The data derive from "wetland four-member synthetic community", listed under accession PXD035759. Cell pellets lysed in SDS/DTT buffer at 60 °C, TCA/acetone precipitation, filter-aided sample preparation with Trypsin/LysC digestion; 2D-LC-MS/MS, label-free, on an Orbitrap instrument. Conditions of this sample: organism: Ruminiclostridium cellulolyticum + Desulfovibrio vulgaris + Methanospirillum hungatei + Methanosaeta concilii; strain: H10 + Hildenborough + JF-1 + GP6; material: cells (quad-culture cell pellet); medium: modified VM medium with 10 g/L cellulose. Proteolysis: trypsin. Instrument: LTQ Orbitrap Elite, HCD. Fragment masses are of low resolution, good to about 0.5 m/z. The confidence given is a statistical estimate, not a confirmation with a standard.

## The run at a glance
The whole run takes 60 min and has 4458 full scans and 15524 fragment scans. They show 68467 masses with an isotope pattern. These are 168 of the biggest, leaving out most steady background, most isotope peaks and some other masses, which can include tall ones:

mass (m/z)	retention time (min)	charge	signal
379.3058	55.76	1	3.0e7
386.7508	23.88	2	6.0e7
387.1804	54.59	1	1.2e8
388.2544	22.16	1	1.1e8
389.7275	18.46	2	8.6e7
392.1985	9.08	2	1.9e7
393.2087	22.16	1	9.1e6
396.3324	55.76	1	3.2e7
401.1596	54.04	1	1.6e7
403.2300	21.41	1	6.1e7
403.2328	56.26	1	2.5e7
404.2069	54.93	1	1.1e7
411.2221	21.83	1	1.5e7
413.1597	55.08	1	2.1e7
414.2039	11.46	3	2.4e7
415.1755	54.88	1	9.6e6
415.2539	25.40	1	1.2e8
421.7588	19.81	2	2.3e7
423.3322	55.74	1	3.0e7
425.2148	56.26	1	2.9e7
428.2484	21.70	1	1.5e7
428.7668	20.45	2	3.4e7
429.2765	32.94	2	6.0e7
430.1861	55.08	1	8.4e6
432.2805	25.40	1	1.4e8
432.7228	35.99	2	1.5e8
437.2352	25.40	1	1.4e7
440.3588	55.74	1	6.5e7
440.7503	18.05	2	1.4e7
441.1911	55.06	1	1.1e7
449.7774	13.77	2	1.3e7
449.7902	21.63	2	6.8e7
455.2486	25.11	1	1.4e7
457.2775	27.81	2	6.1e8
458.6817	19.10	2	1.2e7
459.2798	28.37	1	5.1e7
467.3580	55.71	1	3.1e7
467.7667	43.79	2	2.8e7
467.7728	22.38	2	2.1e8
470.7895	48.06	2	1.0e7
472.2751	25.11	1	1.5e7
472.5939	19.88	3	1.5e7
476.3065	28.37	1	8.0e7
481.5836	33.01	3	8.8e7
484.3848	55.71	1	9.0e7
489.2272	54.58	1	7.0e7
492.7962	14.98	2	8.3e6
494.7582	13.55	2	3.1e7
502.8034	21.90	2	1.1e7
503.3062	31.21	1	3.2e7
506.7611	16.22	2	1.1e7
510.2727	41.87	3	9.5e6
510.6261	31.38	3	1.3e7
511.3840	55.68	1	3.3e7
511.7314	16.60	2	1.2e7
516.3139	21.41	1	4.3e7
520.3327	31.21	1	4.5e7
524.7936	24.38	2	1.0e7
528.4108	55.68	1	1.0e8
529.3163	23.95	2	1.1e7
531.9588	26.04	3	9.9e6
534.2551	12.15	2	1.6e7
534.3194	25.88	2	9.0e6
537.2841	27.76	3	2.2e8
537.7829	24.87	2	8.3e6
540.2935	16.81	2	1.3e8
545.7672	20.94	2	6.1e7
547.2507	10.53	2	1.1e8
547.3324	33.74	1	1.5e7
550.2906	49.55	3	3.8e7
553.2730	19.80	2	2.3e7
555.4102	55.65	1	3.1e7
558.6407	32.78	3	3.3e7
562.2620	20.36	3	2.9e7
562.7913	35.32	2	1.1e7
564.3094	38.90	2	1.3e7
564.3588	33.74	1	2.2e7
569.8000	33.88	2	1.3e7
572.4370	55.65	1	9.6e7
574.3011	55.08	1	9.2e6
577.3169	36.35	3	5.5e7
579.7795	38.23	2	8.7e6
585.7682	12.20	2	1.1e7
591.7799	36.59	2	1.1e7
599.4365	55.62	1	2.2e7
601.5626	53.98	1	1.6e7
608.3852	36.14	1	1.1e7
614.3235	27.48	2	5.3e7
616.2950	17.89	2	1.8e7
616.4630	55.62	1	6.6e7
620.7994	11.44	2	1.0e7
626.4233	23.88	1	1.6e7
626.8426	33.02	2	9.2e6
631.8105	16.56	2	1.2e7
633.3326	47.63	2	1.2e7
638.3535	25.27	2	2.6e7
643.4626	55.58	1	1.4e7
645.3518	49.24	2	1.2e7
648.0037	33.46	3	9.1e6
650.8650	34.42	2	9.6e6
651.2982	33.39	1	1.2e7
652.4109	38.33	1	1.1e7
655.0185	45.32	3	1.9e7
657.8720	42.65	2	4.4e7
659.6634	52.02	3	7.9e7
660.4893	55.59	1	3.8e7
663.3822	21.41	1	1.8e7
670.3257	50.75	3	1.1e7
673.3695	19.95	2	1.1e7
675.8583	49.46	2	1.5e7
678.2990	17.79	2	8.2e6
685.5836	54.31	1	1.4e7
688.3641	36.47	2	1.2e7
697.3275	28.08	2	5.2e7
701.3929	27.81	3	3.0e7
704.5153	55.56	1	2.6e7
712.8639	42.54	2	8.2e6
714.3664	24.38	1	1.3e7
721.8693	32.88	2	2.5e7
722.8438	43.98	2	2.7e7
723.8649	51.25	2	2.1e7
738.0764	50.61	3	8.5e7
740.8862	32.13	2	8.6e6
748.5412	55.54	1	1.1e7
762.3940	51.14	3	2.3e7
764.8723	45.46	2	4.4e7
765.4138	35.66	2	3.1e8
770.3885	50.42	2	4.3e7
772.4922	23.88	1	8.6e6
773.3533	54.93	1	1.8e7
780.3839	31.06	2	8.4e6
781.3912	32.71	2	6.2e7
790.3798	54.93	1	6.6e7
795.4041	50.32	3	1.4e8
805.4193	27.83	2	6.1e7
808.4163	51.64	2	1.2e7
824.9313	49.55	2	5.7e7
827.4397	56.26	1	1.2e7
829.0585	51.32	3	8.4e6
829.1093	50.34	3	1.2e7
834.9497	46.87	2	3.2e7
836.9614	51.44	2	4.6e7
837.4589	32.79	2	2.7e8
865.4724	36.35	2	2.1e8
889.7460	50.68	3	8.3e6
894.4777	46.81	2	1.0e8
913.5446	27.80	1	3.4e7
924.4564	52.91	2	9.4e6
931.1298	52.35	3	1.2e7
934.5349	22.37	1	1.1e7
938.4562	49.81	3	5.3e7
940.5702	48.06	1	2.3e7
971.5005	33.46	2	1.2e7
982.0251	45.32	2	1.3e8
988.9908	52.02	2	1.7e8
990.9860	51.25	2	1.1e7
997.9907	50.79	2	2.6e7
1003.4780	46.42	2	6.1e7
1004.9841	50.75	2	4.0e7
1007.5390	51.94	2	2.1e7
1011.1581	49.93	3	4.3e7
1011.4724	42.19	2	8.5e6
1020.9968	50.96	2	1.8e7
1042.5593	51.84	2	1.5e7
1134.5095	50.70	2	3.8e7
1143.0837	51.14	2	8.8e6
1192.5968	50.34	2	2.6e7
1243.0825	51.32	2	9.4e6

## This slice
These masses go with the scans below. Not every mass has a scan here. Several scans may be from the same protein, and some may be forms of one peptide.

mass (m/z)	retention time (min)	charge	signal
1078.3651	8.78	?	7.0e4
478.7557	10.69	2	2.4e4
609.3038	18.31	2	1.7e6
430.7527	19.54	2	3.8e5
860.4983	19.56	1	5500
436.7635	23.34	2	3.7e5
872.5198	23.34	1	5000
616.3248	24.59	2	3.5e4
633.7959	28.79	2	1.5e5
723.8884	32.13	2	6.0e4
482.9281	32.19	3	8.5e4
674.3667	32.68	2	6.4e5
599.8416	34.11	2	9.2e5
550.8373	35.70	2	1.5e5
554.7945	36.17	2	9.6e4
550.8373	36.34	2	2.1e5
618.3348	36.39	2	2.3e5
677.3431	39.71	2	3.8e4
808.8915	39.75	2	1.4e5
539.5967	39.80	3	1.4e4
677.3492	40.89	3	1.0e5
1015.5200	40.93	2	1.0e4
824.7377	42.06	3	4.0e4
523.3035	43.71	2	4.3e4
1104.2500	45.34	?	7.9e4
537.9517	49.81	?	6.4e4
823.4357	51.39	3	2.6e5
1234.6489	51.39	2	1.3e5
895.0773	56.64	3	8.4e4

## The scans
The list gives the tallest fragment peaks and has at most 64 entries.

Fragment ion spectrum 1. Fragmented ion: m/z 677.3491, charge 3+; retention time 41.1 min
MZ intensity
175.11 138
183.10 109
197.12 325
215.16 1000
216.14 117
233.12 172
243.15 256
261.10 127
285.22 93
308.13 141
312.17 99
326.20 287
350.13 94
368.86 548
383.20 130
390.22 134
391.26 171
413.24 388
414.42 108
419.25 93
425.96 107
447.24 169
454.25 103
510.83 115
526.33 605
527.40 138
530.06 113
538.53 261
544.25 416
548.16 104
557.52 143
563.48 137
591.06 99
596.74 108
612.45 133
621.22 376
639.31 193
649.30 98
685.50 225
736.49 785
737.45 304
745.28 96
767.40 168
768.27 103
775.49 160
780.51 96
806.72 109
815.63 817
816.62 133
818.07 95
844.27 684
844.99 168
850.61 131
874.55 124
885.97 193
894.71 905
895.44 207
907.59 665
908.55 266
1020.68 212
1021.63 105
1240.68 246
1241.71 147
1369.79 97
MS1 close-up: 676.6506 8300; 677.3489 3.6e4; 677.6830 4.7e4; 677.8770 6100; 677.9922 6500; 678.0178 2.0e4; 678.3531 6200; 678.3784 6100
Annotation: 175.11 (y1); 312.17 (y2); 413.24 (y3); 526.33 (y4); 639.31 (y5); 736.49 (y6); 368.86 (y6++); 850.61 (y7); 425.96 (y7++); 907.59 (y8); 454.25 (y8++); 1020.68 (y9); 510.83 (y9++); 1240.68 (y11); 621.22 (y11++); 1369.79 (y12); 685.50 (y12++); 815.63 (y14++); 544.25 (y14+++); 844.27 (y15++); 894.71 (y16++); 596.74 (y16+++); 243.15 (b2); 326.20 (b3-H2O); 383.20 (b4-H2O); 215.16 (a2); 414.42 (y3 13C); 527.40 (y4 13C); 737.45 (y6 13C); 908.55 (y8 13C); 1021.63 (y9 13C); 1241.71 (y11 13C)
Proposed sequence: EITGPYEGYIGNPIITHR
Probability: 99%

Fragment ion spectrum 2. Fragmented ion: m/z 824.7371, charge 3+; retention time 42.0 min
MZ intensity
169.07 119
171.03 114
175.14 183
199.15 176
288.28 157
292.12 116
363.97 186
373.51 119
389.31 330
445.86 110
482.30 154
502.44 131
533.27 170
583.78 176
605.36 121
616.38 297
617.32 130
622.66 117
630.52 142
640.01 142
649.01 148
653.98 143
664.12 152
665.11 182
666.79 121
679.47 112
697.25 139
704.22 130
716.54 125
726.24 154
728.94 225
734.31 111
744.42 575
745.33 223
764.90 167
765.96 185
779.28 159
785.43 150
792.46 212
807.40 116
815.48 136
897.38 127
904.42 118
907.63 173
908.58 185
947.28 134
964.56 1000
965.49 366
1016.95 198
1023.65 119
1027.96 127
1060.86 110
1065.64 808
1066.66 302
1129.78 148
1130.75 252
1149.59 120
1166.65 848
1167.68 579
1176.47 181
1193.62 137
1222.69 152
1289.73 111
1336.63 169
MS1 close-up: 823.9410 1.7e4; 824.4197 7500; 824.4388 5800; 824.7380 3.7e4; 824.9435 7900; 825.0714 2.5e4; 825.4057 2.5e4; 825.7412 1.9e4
Annotation: 175.14 (y1); 288.28 (y2); 373.51 (y6++); 964.56 (b16++); 1149.59 (b19++)
Proposed sequence: NMTFRWFGEKDDSISLEQIR
Probability: 35%

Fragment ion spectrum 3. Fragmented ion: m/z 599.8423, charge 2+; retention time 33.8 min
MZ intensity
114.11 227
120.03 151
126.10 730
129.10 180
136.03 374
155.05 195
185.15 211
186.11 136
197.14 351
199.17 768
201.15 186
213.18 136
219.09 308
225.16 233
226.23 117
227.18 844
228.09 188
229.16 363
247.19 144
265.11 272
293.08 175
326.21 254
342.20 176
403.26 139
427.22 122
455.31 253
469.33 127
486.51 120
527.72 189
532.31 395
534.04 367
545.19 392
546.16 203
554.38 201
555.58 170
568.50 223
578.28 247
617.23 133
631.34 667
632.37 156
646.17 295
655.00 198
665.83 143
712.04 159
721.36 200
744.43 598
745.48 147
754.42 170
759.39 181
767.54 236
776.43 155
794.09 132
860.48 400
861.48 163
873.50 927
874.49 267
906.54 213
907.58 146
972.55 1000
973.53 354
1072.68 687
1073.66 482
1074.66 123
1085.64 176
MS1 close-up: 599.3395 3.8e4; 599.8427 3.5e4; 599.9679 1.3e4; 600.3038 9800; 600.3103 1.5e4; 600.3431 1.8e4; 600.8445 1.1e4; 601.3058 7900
Annotation: 403.26 (y3); 532.31 (y4); 631.34 (y5); 744.43 (y6); 873.50 (y7); 972.55 (y8); 1085.64 (y9); 227.18 (b2); 326.21 (b3); 455.31 (b4); 568.50 (b5); 199.17 (a2); 427.22 (a4); 632.37 (y5 13C); 745.48 (y6 13C); 874.49 (y7 13C); 973.53 (y8 13C)
Proposed sequence: ILVELVENNR
Probability: 99%

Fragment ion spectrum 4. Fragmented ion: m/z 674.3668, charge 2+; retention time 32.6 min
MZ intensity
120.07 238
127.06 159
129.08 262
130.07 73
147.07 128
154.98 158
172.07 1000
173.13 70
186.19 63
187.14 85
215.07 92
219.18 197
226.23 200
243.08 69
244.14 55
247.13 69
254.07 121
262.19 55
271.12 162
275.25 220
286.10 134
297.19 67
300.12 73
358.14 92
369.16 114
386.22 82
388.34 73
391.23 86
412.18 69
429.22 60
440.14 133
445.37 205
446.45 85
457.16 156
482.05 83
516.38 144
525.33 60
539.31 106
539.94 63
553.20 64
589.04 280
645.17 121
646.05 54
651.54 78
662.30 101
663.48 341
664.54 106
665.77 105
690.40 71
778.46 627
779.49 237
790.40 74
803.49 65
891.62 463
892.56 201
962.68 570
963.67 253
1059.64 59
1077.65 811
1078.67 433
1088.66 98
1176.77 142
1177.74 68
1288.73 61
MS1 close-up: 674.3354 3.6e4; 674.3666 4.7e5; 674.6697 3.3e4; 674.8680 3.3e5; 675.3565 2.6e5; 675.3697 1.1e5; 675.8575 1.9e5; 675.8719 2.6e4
Annotation: 147.07 (y1); 275.25 (y2); 215.07 (b2); 286.10 (b3); 129.08 (y1-H2O); 386.22 (y3-NH3); 187.14 (a2); 803.49 (a8); 120.07 (imm F)
Proposed sequence: VDAIGIFDNQKK
Probability: 75%

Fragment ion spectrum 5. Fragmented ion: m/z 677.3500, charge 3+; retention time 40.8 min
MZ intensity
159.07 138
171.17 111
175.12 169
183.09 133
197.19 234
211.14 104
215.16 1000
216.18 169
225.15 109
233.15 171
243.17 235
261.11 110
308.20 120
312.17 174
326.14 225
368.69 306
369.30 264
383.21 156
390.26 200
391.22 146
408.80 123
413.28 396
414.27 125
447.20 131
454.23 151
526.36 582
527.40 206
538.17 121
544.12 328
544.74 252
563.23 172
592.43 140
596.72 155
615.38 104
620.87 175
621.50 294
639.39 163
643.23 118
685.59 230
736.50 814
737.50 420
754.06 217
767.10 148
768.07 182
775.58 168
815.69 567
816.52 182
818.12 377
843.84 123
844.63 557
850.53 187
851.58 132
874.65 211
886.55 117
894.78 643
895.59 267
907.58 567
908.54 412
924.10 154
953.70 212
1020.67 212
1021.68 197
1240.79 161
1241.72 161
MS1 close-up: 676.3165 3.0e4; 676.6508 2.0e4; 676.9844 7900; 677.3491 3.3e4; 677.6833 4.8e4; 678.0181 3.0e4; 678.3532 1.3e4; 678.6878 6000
Same precursor as scan 1 and at about the same time. Recurring here: scan 1's y9, y11, y11++, y12++, y14++, y14+++, y15++ and y16++.
Annotation: 175.12 (y1); 312.17 (y2); 413.28 (y3); 526.36 (y4); 639.39 (y5); 736.50 (y6); 368.69 (y6++); 850.53 (y7); 907.58 (y8); 1020.67 (y9); 592.43 (y10++); 1240.79 (y11); 620.87 (y11++); 685.59 (y12++); 767.10 (y13++); 815.69 (y14++); 544.12 (y14+++); 843.84 (y15++); 563.23 (y15+++); 894.78 (y16++); 243.17 (b2); 225.15 (b2-H2O); 326.14 (b3-H2O); 383.21 (b4-H2O); 215.16 (a2); 414.27 (y3 13C); 527.40 (y4 13C); 737.50 (y6 13C); 851.58 (y7 13C); 908.54 (y8 13C)
Proposed sequence: EITGPYEGYIGNPIITHR
Probability: 99%

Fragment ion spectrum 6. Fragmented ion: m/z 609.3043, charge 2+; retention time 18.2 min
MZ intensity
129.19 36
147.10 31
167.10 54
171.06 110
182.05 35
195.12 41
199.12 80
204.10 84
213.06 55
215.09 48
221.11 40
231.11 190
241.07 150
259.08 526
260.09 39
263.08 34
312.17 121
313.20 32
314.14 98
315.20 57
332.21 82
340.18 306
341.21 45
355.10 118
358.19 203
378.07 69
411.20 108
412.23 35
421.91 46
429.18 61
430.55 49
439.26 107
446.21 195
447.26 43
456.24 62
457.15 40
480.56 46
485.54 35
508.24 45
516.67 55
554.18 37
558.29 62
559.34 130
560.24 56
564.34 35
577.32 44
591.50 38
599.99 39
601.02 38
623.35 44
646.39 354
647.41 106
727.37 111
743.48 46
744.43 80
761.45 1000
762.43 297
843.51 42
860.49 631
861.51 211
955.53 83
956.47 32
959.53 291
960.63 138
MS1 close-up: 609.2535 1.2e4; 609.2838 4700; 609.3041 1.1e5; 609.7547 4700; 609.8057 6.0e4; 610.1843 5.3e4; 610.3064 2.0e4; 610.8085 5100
Annotation: 147.10 (y1); 204.10 (y2); 332.21 (y3); 446.21 (y4); 559.34 (y5); 646.39 (y6); 761.45 (y7); 860.49 (y8); 959.53 (y9); 259.08 (b2); 358.19 (b3); 129.19 (y1-H2O); 314.14 (y3-H2O); 743.48 (y7-H2O); 843.51 (y8-NH3); 241.07 (b2-H2O); 340.18 (b3-H2O); 439.26 (b4-H2O); 554.18 (b5-H2O); 231.11 (a2); 447.26 (y4 13C); 560.24 (y5 13C); 647.41 (y6 13C); 762.43 (y7 13C); 861.51 (y8 13C); 960.63 (y9 13C)
Proposed sequence: EEVVDSLNQGK
Probability: 99%

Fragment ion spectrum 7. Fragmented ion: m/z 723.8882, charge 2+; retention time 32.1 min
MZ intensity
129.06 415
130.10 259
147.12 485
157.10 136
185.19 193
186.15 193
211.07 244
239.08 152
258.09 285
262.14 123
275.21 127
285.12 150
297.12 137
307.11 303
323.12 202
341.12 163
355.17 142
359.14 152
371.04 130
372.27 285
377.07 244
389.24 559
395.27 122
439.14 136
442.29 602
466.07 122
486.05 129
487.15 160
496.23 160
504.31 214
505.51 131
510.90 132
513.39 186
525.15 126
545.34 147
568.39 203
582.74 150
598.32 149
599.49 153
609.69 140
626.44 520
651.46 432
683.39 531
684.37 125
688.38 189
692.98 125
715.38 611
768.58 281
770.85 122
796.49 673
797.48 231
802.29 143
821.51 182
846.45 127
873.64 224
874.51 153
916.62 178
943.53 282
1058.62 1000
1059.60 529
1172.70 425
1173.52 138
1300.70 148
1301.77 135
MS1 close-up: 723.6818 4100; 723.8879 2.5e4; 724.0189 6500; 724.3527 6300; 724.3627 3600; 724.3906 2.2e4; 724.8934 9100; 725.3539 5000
Annotation: 147.12 (y1); 275.21 (y2); 389.24 (y3); 504.31 (y4); 651.46 (y5); 821.51 (y7); 688.38 (y12++); 442.29 (b4); 513.39 (b5); 626.44 (b6); 683.39 (b7); 796.49 (b8); 943.53 (b9); 1058.62 (b10); 1172.70 (b11); 1300.70 (b12); 129.06 (y1-H2O); 372.27 (y3-NH3); 211.07 (b2-NH3); 496.23 (b5-NH3); 715.38 (precursor-H2O++); 684.37 (b7 13C); 797.48 (b8 13C); 1059.60 (b10 13C); 1173.52 (b11 13C); 1301.77 (b12 13C)
Proposed sequence: ARVDAIGIFDNQK
Probability: 99%

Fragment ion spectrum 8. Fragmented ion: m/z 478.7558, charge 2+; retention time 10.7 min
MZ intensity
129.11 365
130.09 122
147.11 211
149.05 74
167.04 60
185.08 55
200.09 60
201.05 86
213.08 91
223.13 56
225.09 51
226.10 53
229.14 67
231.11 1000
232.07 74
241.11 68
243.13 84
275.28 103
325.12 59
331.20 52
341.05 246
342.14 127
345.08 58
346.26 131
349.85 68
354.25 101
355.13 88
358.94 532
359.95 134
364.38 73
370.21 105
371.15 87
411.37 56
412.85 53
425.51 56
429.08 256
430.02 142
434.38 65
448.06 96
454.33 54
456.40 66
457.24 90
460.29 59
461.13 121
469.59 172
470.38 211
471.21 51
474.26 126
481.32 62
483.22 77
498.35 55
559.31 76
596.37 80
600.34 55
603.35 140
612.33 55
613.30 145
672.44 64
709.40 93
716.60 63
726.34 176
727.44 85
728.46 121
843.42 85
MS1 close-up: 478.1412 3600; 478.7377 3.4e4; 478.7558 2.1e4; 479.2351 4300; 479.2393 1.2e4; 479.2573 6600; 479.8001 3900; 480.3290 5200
Annotation: 147.11 (y1); 275.28 (y2); 346.26 (y3); 474.26 (y4); 603.35 (y5); 358.94 (y6++); 241.11 (b2); 354.25 (b3); 483.22 (b4); 129.11 (y1-H2O); 457.24 (y4-NH3); 223.13 (b2-H2O); 213.08 (a2)
Proposed sequence: (pyro)-QELEQAKK
Probability: 99%

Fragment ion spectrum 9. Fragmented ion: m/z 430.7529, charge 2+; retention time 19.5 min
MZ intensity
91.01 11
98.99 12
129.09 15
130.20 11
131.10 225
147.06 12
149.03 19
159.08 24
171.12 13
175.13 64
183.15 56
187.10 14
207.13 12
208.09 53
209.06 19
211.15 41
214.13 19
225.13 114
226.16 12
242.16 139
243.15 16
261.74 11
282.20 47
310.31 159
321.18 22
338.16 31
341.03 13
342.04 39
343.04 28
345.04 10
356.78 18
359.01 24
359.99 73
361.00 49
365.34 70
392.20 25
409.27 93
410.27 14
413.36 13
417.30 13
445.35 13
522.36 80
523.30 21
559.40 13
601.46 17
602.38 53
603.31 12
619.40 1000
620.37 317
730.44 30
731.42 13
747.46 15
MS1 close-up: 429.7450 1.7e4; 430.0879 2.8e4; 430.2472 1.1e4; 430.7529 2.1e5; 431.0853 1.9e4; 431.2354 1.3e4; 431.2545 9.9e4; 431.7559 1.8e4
Annotation: 175.13 (y1); 338.16 (y2); 409.27 (y3); 522.36 (y4); 619.40 (y5); 310.31 (y5++); 242.16 (b2); 523.30 (b5); 392.20 (y3-NH3); 602.38 (y5-NH3); 730.44 (y6-NH3); 225.13 (b2-NH3); 410.27 (y3 13C); 603.31 (y5-NH3 13C); 620.37 (y5 13C); 731.42 (y6-NH3 13C)
Proposed sequence: IQPLAYR
Probability: 99%

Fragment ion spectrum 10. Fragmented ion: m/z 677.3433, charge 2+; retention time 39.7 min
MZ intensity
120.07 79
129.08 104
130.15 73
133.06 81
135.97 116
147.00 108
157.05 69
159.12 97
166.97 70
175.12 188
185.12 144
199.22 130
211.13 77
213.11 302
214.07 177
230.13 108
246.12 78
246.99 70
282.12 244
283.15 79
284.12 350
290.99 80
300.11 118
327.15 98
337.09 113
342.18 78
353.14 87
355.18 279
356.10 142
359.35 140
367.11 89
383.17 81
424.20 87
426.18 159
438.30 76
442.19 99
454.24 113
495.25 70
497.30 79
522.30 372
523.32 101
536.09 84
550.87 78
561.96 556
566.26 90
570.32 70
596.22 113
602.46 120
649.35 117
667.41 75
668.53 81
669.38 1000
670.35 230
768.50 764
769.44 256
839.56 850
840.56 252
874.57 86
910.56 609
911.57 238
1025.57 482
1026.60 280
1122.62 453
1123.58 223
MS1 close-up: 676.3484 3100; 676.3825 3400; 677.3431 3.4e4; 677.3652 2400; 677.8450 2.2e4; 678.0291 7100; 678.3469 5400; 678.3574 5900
Annotation: 175.12 (y1); 246.12 (y2); 359.35 (y3); 522.30 (y4); 669.38 (y5); 768.50 (y6); 839.56 (y7); 910.56 (y8); 1025.57 (y9); 1122.62 (y10); 561.96 (y10++); 157.05 (y1-H2O); 342.18 (y3-NH3); 426.18 (b5-H2O); 497.30 (b6-H2O); 667.41 (b8-H2O); 668.53 (precursor-H2O++); 120.07 (imm F); 135.97 (imm Y); 523.32 (y4 13C); 670.35 (y5 13C); 769.44 (y6 13C); 840.56 (y7 13C); 911.57 (y8 13C); 1026.60 (y9 13C); 1123.58 (y10 13C)
Proposed sequence: GSSPDAAVFYLAR
Probability: 99%

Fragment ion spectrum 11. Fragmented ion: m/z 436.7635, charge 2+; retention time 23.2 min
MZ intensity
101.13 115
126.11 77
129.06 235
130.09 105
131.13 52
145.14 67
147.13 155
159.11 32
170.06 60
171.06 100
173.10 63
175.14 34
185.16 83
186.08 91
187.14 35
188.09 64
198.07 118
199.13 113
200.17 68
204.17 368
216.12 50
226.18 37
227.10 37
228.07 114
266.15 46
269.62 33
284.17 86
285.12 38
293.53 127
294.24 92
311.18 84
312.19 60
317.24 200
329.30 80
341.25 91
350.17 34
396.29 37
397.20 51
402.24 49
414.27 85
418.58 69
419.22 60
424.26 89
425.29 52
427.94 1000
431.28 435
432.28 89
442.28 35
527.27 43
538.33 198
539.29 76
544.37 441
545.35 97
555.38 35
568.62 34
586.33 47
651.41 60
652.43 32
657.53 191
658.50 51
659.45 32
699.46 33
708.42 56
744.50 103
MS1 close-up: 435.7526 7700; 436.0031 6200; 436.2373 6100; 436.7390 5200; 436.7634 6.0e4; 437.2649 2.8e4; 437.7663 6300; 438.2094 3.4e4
Annotation: 147.13 (y1); 204.17 (y2); 317.24 (y3); 431.28 (y4); 544.37 (y5); 657.53 (y6); 744.50 (y7); 216.12 (b2); 442.28 (b4); 129.06 (y1-H2O); 186.08 (y2-H2O); 198.07 (b2-H2O); 311.18 (b3-H2O); 424.26 (b4-H2O); 538.33 (b5-H2O); 651.41 (b6-H2O); 708.42 (b7-H2O); 101.13 (a1); 188.09 (a2); 329.30 (b3 or y6++); 414.27 (y4-NH3 or a4); 427.94 (precursor-H2O++); 432.28 (y4 13C); 545.35 (y5 13C); 658.50 (y6 13C)
Proposed sequence: QSIINLGK
Probability: 99%

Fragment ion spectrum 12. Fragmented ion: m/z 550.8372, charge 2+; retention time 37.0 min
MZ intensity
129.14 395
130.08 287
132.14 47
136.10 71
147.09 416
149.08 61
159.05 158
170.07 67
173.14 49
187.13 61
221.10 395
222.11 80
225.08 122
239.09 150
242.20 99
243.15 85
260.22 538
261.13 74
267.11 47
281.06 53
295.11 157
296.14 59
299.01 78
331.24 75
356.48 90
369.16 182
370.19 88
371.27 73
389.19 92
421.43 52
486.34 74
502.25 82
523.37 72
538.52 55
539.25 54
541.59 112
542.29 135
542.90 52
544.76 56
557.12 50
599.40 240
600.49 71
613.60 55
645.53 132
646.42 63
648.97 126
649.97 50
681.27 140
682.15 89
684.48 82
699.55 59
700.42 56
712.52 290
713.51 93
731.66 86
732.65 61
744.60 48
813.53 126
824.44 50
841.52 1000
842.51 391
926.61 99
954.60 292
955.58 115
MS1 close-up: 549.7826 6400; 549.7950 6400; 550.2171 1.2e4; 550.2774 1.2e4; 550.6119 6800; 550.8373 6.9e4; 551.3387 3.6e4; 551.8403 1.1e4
Annotation: 147.09 (y1); 260.22 (y2); 389.19 (y3); 712.52 (b6); 841.52 (b7); 954.60 (b8); 129.14 (y1-H2O); 242.20 (y2-H2O); 225.08 (b2-H2O); 824.44 (b7-NH3); 684.48 (a6); 813.53 (a7); 926.61 (a8); 713.51 (b6 13C); 842.51 (b7 13C)
Proposed sequence: KNIVKEELK
Probability: 35%
Competing matches: TAEKNLIAIK (15%); KNIVKELEK (15%)

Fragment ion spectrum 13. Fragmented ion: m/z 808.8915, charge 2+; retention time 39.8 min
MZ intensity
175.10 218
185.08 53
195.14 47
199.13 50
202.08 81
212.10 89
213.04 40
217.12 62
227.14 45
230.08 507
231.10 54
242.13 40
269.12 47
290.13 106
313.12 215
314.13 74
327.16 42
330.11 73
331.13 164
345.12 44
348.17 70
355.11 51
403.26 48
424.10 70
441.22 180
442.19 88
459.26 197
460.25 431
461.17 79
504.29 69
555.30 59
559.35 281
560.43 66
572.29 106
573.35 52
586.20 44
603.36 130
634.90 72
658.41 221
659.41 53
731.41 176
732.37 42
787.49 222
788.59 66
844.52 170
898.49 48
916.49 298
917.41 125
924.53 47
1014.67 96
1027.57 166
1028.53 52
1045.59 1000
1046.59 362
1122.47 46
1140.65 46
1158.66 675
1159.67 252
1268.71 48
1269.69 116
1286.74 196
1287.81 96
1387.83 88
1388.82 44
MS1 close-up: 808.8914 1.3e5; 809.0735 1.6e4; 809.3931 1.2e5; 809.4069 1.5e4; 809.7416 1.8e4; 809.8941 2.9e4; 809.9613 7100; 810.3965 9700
Annotation: 175.10 (y1); 290.13 (y2); 403.26 (y3); 460.25 (y4); 559.35 (y5); 658.41 (y6); 787.49 (y7); 916.49 (y8); 1045.59 (y9); 1158.66 (y10); 1286.74 (y11); 1387.83 (y12); 230.08 (b2); 331.13 (b3); 459.26 (b4); 572.29 (b5); 898.49 (y8-H2O); 1027.57 (y9-H2O); 1268.71 (y11-H2O); 1269.69 (y11-NH3); 634.90 (y11-H2O++); 212.10 (b2-H2O); 313.12 (b3-H2O); 441.22 (b4-H2O); 555.30 (b5-NH3); 202.08 (a2); 461.17 (y4 13C); 560.43 (y5 13C); 573.35 (b5 13C); 659.41 (y6 13C); 788.59 (y7 13C); 917.41 (y8 13C); 1046.59 (y9 13C); 1159.67 (y10 13C); 1287.81 (y11 13C); 1388.82 (y12 13C)
Proposed sequence: NDTQIEEEVVGLDR
Probability: 99%

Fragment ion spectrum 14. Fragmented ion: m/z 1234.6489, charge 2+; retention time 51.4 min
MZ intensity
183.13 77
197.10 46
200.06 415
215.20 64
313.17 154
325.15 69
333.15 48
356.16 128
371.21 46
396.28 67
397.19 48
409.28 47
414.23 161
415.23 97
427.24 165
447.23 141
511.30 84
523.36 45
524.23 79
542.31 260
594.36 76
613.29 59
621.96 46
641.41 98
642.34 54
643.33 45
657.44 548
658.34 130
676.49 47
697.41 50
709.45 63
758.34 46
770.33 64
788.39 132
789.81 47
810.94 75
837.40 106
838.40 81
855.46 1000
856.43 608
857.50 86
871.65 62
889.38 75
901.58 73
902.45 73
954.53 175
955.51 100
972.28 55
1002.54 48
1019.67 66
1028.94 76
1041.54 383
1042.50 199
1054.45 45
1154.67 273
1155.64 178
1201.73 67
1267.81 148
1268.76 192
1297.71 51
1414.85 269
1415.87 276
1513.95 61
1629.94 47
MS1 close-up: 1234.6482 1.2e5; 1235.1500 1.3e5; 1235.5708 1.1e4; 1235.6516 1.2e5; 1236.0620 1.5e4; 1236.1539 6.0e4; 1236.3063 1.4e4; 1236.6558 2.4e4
Annotation: 333.15 (y3); 447.23 (y4); 657.44 (y6); 758.34 (y7); 855.46 (y8); 954.53 (y9); 1041.54 (y10); 1154.67 (y11); 1267.81 (y12); 1414.85 (y13); 1513.95 (y14); 200.06 (b2); 313.17 (b3); 414.23 (b4); 511.30 (b5); 1054.45 (b10); 1201.73 (b11); 542.31 (y5-H2O); 837.40 (y8-H2O); 183.13 (b2-NH3); 396.28 (b4-H2O); 1297.71 (b12-NH3); 658.34 (y6 13C); 856.43 (y8 13C); 1042.50 (y10 13C); 1155.64 (y11 13C); 1415.87 (y13 13C)
Proposed sequence: AQLTPEEADVFIISVPTPINADK
Probability: 99%

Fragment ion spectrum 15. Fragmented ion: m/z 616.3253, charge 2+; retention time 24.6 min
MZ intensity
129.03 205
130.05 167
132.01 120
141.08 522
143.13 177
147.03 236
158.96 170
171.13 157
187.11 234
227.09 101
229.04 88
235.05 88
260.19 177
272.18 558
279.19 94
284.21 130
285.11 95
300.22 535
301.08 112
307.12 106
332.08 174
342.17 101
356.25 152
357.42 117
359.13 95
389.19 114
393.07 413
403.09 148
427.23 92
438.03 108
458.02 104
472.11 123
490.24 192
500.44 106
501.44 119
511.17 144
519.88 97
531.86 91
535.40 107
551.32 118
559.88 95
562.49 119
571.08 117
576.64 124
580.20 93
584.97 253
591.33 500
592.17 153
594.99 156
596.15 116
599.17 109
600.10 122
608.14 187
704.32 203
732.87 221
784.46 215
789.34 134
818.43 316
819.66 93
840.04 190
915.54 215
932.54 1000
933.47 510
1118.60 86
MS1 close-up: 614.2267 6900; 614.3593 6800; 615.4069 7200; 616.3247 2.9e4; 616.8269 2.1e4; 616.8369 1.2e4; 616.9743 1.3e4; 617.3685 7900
Annotation: 147.03 (y1); 332.08 (y3); 403.09 (y4); 490.24 (y5); 591.33 (y6); 704.32 (y7); 818.43 (y8); 932.54 (y9); 1118.60 (y10); 559.88 (y10++); 300.22 (b2); 129.03 (y1-H2O); 511.17 (b4-NH3); 272.18 (a2); 158.96 (imm W); 592.17 (y6 13C); 933.47 (y9 13C)
Proposed sequence: LWNNITSAGQK
Probability: 99%

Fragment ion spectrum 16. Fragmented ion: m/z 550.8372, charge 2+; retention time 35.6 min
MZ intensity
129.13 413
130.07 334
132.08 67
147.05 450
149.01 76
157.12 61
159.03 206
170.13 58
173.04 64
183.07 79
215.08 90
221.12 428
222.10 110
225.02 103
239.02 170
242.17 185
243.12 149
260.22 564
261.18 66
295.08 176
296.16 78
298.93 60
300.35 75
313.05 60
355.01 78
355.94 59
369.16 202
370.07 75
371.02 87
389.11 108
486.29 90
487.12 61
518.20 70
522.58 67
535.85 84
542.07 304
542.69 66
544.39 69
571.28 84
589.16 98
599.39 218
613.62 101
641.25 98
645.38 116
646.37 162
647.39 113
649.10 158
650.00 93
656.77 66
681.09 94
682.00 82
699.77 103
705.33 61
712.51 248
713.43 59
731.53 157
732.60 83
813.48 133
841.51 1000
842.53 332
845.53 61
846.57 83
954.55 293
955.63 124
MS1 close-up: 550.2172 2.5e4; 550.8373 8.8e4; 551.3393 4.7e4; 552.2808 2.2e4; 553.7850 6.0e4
Annotation: 147.05 (y1); 389.11 (y3); 518.20 (y4); 646.37 (y5); 243.12 (b2); 712.51 (b6); 954.55 (b8); 129.13 (y1-H2O); 841.51 (y7-NH3); 215.08 (a2); 542.07 (precursor-H2O++); 713.43 (b6 13C); 842.53 (y7-NH3 13C); 955.63 (b8 13C)
Proposed sequence: KNIVKELEK
Probability: 70%
Competing matches: KNIVKEELK (15%)
The order of two neighbouring residues is in doubt.

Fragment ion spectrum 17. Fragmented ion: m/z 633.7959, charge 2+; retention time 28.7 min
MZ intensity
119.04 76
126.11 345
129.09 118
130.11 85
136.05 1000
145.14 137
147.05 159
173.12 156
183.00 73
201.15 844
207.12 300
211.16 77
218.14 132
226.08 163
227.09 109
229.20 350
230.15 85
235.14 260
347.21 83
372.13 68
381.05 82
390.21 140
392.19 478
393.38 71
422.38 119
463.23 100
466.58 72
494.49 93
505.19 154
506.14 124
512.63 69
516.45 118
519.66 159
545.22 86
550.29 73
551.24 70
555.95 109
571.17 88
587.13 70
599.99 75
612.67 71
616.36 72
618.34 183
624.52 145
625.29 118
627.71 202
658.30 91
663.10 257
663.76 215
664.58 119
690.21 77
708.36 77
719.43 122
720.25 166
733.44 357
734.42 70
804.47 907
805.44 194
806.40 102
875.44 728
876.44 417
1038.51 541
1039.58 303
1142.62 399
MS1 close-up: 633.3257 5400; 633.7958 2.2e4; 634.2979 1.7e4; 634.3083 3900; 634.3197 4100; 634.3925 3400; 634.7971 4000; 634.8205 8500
Annotation: 147.05 (y1); 218.14 (y2); 390.21 (y4); 505.19 (y5); 618.34 (y6); 733.44 (y7); 804.47 (y8); 875.44 (y9); 1038.51 (y10); 229.20 (b2); 392.19 (b3); 463.23 (b4); 129.09 (y1-H2O); 372.13 (y4-H2O); 211.16 (b2-H2O); 201.15 (a2); 136.05 (imm Y); 393.38 (b3 13C); 805.44 (y8 13C); 876.44 (y9 13C); 1039.58 (y10 13C)
Proposed sequence: DLYAADLDGDAK
Probability: 99%

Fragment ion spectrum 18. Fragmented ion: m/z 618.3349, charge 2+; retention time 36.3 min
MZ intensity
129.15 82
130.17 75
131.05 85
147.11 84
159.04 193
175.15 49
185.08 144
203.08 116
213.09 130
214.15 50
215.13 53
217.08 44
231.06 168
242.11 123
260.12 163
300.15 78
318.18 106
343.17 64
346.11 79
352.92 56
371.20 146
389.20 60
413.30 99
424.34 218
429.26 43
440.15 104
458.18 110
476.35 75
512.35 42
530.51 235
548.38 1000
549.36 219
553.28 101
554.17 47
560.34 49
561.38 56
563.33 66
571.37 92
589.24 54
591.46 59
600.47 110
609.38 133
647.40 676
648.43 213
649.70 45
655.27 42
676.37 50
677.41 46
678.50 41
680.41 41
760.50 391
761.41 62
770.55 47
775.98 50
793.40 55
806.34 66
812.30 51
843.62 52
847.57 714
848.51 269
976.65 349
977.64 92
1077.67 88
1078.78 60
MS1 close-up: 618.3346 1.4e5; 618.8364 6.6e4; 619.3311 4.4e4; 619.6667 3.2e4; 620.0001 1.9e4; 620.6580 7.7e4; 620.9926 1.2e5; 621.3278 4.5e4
Annotation: 175.15 (y1); 548.38 (y4); 647.40 (y5); 760.50 (y6); 847.57 (y7); 424.34 (y7++); 976.65 (y8); 1077.67 (y9); 159.04 (b2); 260.12 (b3); 389.20 (b4); 476.35 (b5); 589.24 (b6); 242.11 (b3-H2O); 371.20 (b4-H2O); 458.18 (b5-H2O); 571.37 (b6-H2O); 131.05 (a2); 561.38 (a6); 609.38 (precursor-H2O++); 549.36 (y4 13C); 648.43 (y5 13C); 761.41 (y6 13C); 848.51 (y7 13C); 977.64 (y8 13C); 1078.78 (y9 13C)
Proposed sequence: SATESIVPYLR
Probability: 99%

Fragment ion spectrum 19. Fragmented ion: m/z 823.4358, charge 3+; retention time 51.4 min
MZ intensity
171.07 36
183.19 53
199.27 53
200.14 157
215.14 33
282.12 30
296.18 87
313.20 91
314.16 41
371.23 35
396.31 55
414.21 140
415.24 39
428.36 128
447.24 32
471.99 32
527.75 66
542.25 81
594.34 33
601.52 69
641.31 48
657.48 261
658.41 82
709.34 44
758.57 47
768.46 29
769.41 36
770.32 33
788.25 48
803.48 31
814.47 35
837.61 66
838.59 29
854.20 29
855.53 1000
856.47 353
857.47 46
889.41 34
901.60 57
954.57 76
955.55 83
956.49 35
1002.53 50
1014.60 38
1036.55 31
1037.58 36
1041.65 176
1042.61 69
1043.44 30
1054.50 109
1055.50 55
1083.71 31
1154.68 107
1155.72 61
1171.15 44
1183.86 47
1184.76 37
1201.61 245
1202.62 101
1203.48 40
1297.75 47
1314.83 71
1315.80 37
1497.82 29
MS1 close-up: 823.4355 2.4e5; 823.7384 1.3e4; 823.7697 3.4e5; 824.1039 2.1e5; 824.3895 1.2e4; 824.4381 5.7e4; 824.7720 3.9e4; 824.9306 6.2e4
Same neutral mass as scan 14, in a different charge state and at about the same time. Shared peaks include that scan's b10, b11, y4, y6, y8, y9, y10 and y11.
Annotation: 447.24 (y4); 657.48 (y6); 855.53 (y8); 428.36 (y8++); 954.57 (y9); 1041.65 (y10); 1154.68 (y11); 200.14 (b2); 313.20 (b3); 414.21 (b4); 769.41 (b7); 1054.50 (b10); 1201.61 (b11); 601.52 (b11++); 1314.83 (b12); 542.25 (y5-H2O); 183.19 (b2-NH3); 296.18 (b3-NH3); 396.31 (b4-H2O); 1036.55 (b10-H2O); 1037.58 (b10-NH3); 1497.82 (b14-NH3); 415.24 (b4 13C); 658.41 (y6 13C); 856.47 (y8 13C); 1042.61 (y10 13C); 1055.50 (b10 13C); 1155.72 (y11 13C); 1202.62 (b11 13C); 1315.80 (b12 13C)
Proposed sequence: AQLTPEEADVFIISVPTPINADK
Probability: 99%

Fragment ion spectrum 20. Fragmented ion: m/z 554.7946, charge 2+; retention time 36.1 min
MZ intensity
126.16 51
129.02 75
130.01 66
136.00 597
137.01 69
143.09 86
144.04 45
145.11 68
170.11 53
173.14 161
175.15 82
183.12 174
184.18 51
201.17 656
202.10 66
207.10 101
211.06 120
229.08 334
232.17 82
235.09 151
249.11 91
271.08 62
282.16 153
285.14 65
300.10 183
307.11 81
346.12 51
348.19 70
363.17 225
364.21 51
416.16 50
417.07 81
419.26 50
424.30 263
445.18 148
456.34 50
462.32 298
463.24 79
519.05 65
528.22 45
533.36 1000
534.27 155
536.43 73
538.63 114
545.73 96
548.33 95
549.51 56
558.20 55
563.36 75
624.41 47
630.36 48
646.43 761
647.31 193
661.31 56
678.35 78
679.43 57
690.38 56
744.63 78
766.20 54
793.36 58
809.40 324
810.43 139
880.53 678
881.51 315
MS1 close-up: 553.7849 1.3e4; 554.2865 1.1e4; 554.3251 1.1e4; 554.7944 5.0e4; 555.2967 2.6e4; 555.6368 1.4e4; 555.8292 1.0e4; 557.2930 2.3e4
Annotation: 175.15 (y1); 232.17 (y2); 363.17 (y3); 462.32 (y4); 533.36 (y5); 646.43 (y6); 809.40 (y7); 880.53 (y8); 229.08 (b2); 300.10 (b3); 463.24 (b4); 346.12 (y3-NH3); 211.06 (b2-H2O); 282.16 (b3-H2O); 558.20 (b5-H2O); 201.17 (a2); 548.33 (a5); 445.18 (b4-H2O or y4-NH3); 545.73 (precursor-H2O++); 136.00 (imm Y); 364.21 (y3 13C); 534.27 (y5 13C); 810.43 (y7 13C); 881.51 (y8 13C)
Proposed sequence: EVAYLAVMGR
Probability: 99%

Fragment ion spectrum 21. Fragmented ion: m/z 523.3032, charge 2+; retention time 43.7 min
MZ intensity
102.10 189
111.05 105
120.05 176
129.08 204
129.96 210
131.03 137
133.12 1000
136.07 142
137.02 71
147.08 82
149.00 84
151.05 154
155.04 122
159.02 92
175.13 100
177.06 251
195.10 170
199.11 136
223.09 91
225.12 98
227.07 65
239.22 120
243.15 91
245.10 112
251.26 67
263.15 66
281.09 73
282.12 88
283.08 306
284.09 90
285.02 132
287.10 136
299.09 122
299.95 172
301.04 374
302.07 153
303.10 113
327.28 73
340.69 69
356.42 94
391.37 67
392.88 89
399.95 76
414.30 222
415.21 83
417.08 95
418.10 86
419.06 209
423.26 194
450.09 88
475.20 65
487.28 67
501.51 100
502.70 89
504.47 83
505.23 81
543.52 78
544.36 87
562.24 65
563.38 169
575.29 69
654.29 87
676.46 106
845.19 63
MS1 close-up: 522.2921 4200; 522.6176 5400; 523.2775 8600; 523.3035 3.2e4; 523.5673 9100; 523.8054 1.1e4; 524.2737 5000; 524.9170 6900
Annotation: -
Proposed sequence: unassigned

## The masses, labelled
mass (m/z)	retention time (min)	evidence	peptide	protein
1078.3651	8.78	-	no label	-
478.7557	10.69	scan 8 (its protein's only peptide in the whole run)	(pyro)-QELEQAKK	Rhomboid family protein (B8I365) (rests on one peptide)
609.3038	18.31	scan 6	EEVVDSLNQGK	Nucleotide sugar dehydrogenase (B8I8C3)
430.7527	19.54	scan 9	IQPLAYR	Replication-associated recombination protein A (B8I3E1)
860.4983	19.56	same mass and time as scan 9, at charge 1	IQPLAYR	Replication-associated recombination protein A (B8I3E1)
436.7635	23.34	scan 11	QSIINLGK	uxuA
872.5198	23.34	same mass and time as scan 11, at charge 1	QSIINLGK	uxuA
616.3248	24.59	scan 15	LWNNITSAGQK	cellulase (B8I5J2)
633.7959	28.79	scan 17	DLYAADLDGDAK	cellulase (B8I5J2)
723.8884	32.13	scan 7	ARVDAIGIFDNQK	eif5A
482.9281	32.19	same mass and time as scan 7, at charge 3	ARVDAIGIFDNQK	eif5A
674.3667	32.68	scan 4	VDAIGIFDNQKK (uncertain)	eif5A, if the peptide is right
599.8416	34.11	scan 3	ILVELVENNR	Nucleotide sugar dehydrogenase (B8I8C3)
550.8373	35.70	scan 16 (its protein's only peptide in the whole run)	KNIVKELEK (uncertain)	L-aspartate oxidase (B8I2A4), if the peptide is right (rests on one peptide)
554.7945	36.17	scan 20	EVAYLAVMGR	eif5A
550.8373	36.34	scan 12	KNIVKEELK (only a guess)	-
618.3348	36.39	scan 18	SATESIVPYLR	Nucleotide sugar dehydrogenase (B8I8C3)
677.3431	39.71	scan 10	GSSPDAAVFYLAR	Replication-associated recombination protein A (B8I3E1)
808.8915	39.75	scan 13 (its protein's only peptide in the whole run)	NDTQIEEEVVGLDR	Polysaccharide deacetylase (B8I728) (rests on one peptide)
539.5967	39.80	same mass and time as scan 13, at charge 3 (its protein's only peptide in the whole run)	NDTQIEEEVVGLDR	Polysaccharide deacetylase (B8I728) (rests on one peptide)
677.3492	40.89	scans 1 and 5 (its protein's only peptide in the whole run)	EITGPYEGYIGNPIITHR	Glycoside hydrolase family 43 (B8I1U1) (rests on one peptide)
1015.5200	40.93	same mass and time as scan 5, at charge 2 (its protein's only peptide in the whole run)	EITGPYEGYIGNPIITHR	Glycoside hydrolase family 43 (B8I1U1) (rests on one peptide)
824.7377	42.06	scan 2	NMTFRWFGEKDDSISLEQIR (only a guess)	uxuA, if the peptide is right
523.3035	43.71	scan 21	no label	-
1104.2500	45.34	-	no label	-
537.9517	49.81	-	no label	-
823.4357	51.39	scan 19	AQLTPEEADVFIISVPTPINADK	Nucleotide sugar dehydrogenase (B8I8C3)
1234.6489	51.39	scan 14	AQLTPEEADVFIISVPTPINADK	Nucleotide sugar dehydrogenase (B8I8C3)
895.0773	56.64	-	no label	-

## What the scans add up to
- Scans 3, 6, 14, 18 and 19: 4 peptides of Nucleotide sugar dehydrogenase (Ccel_2929, B8I8C3). These scans cover residues 40-50, 73-95, 104-114 and 163-172 of its 424 residues.
- Scans 7 and 20: 2 peptides of Translation initiation factor 5A (eif5A, F4C098, Methanothrix soehngenii). These scans cover residues 41-53 and 112-121 of its 127 residues. Scan 4 may belong here too.
- Scans 9 and 10: 2 peptides of Replication-associated recombination protein A (Ccel_1936, B8I3E1). These scans cover residues 5-11 and 261-273 of its 432 residues.
- Scans 15 and 17: 2 peptides of cellulase (Ccel_2395, B8I5J2). These scans cover residues 76-87 and 140-150 of its 311 residues.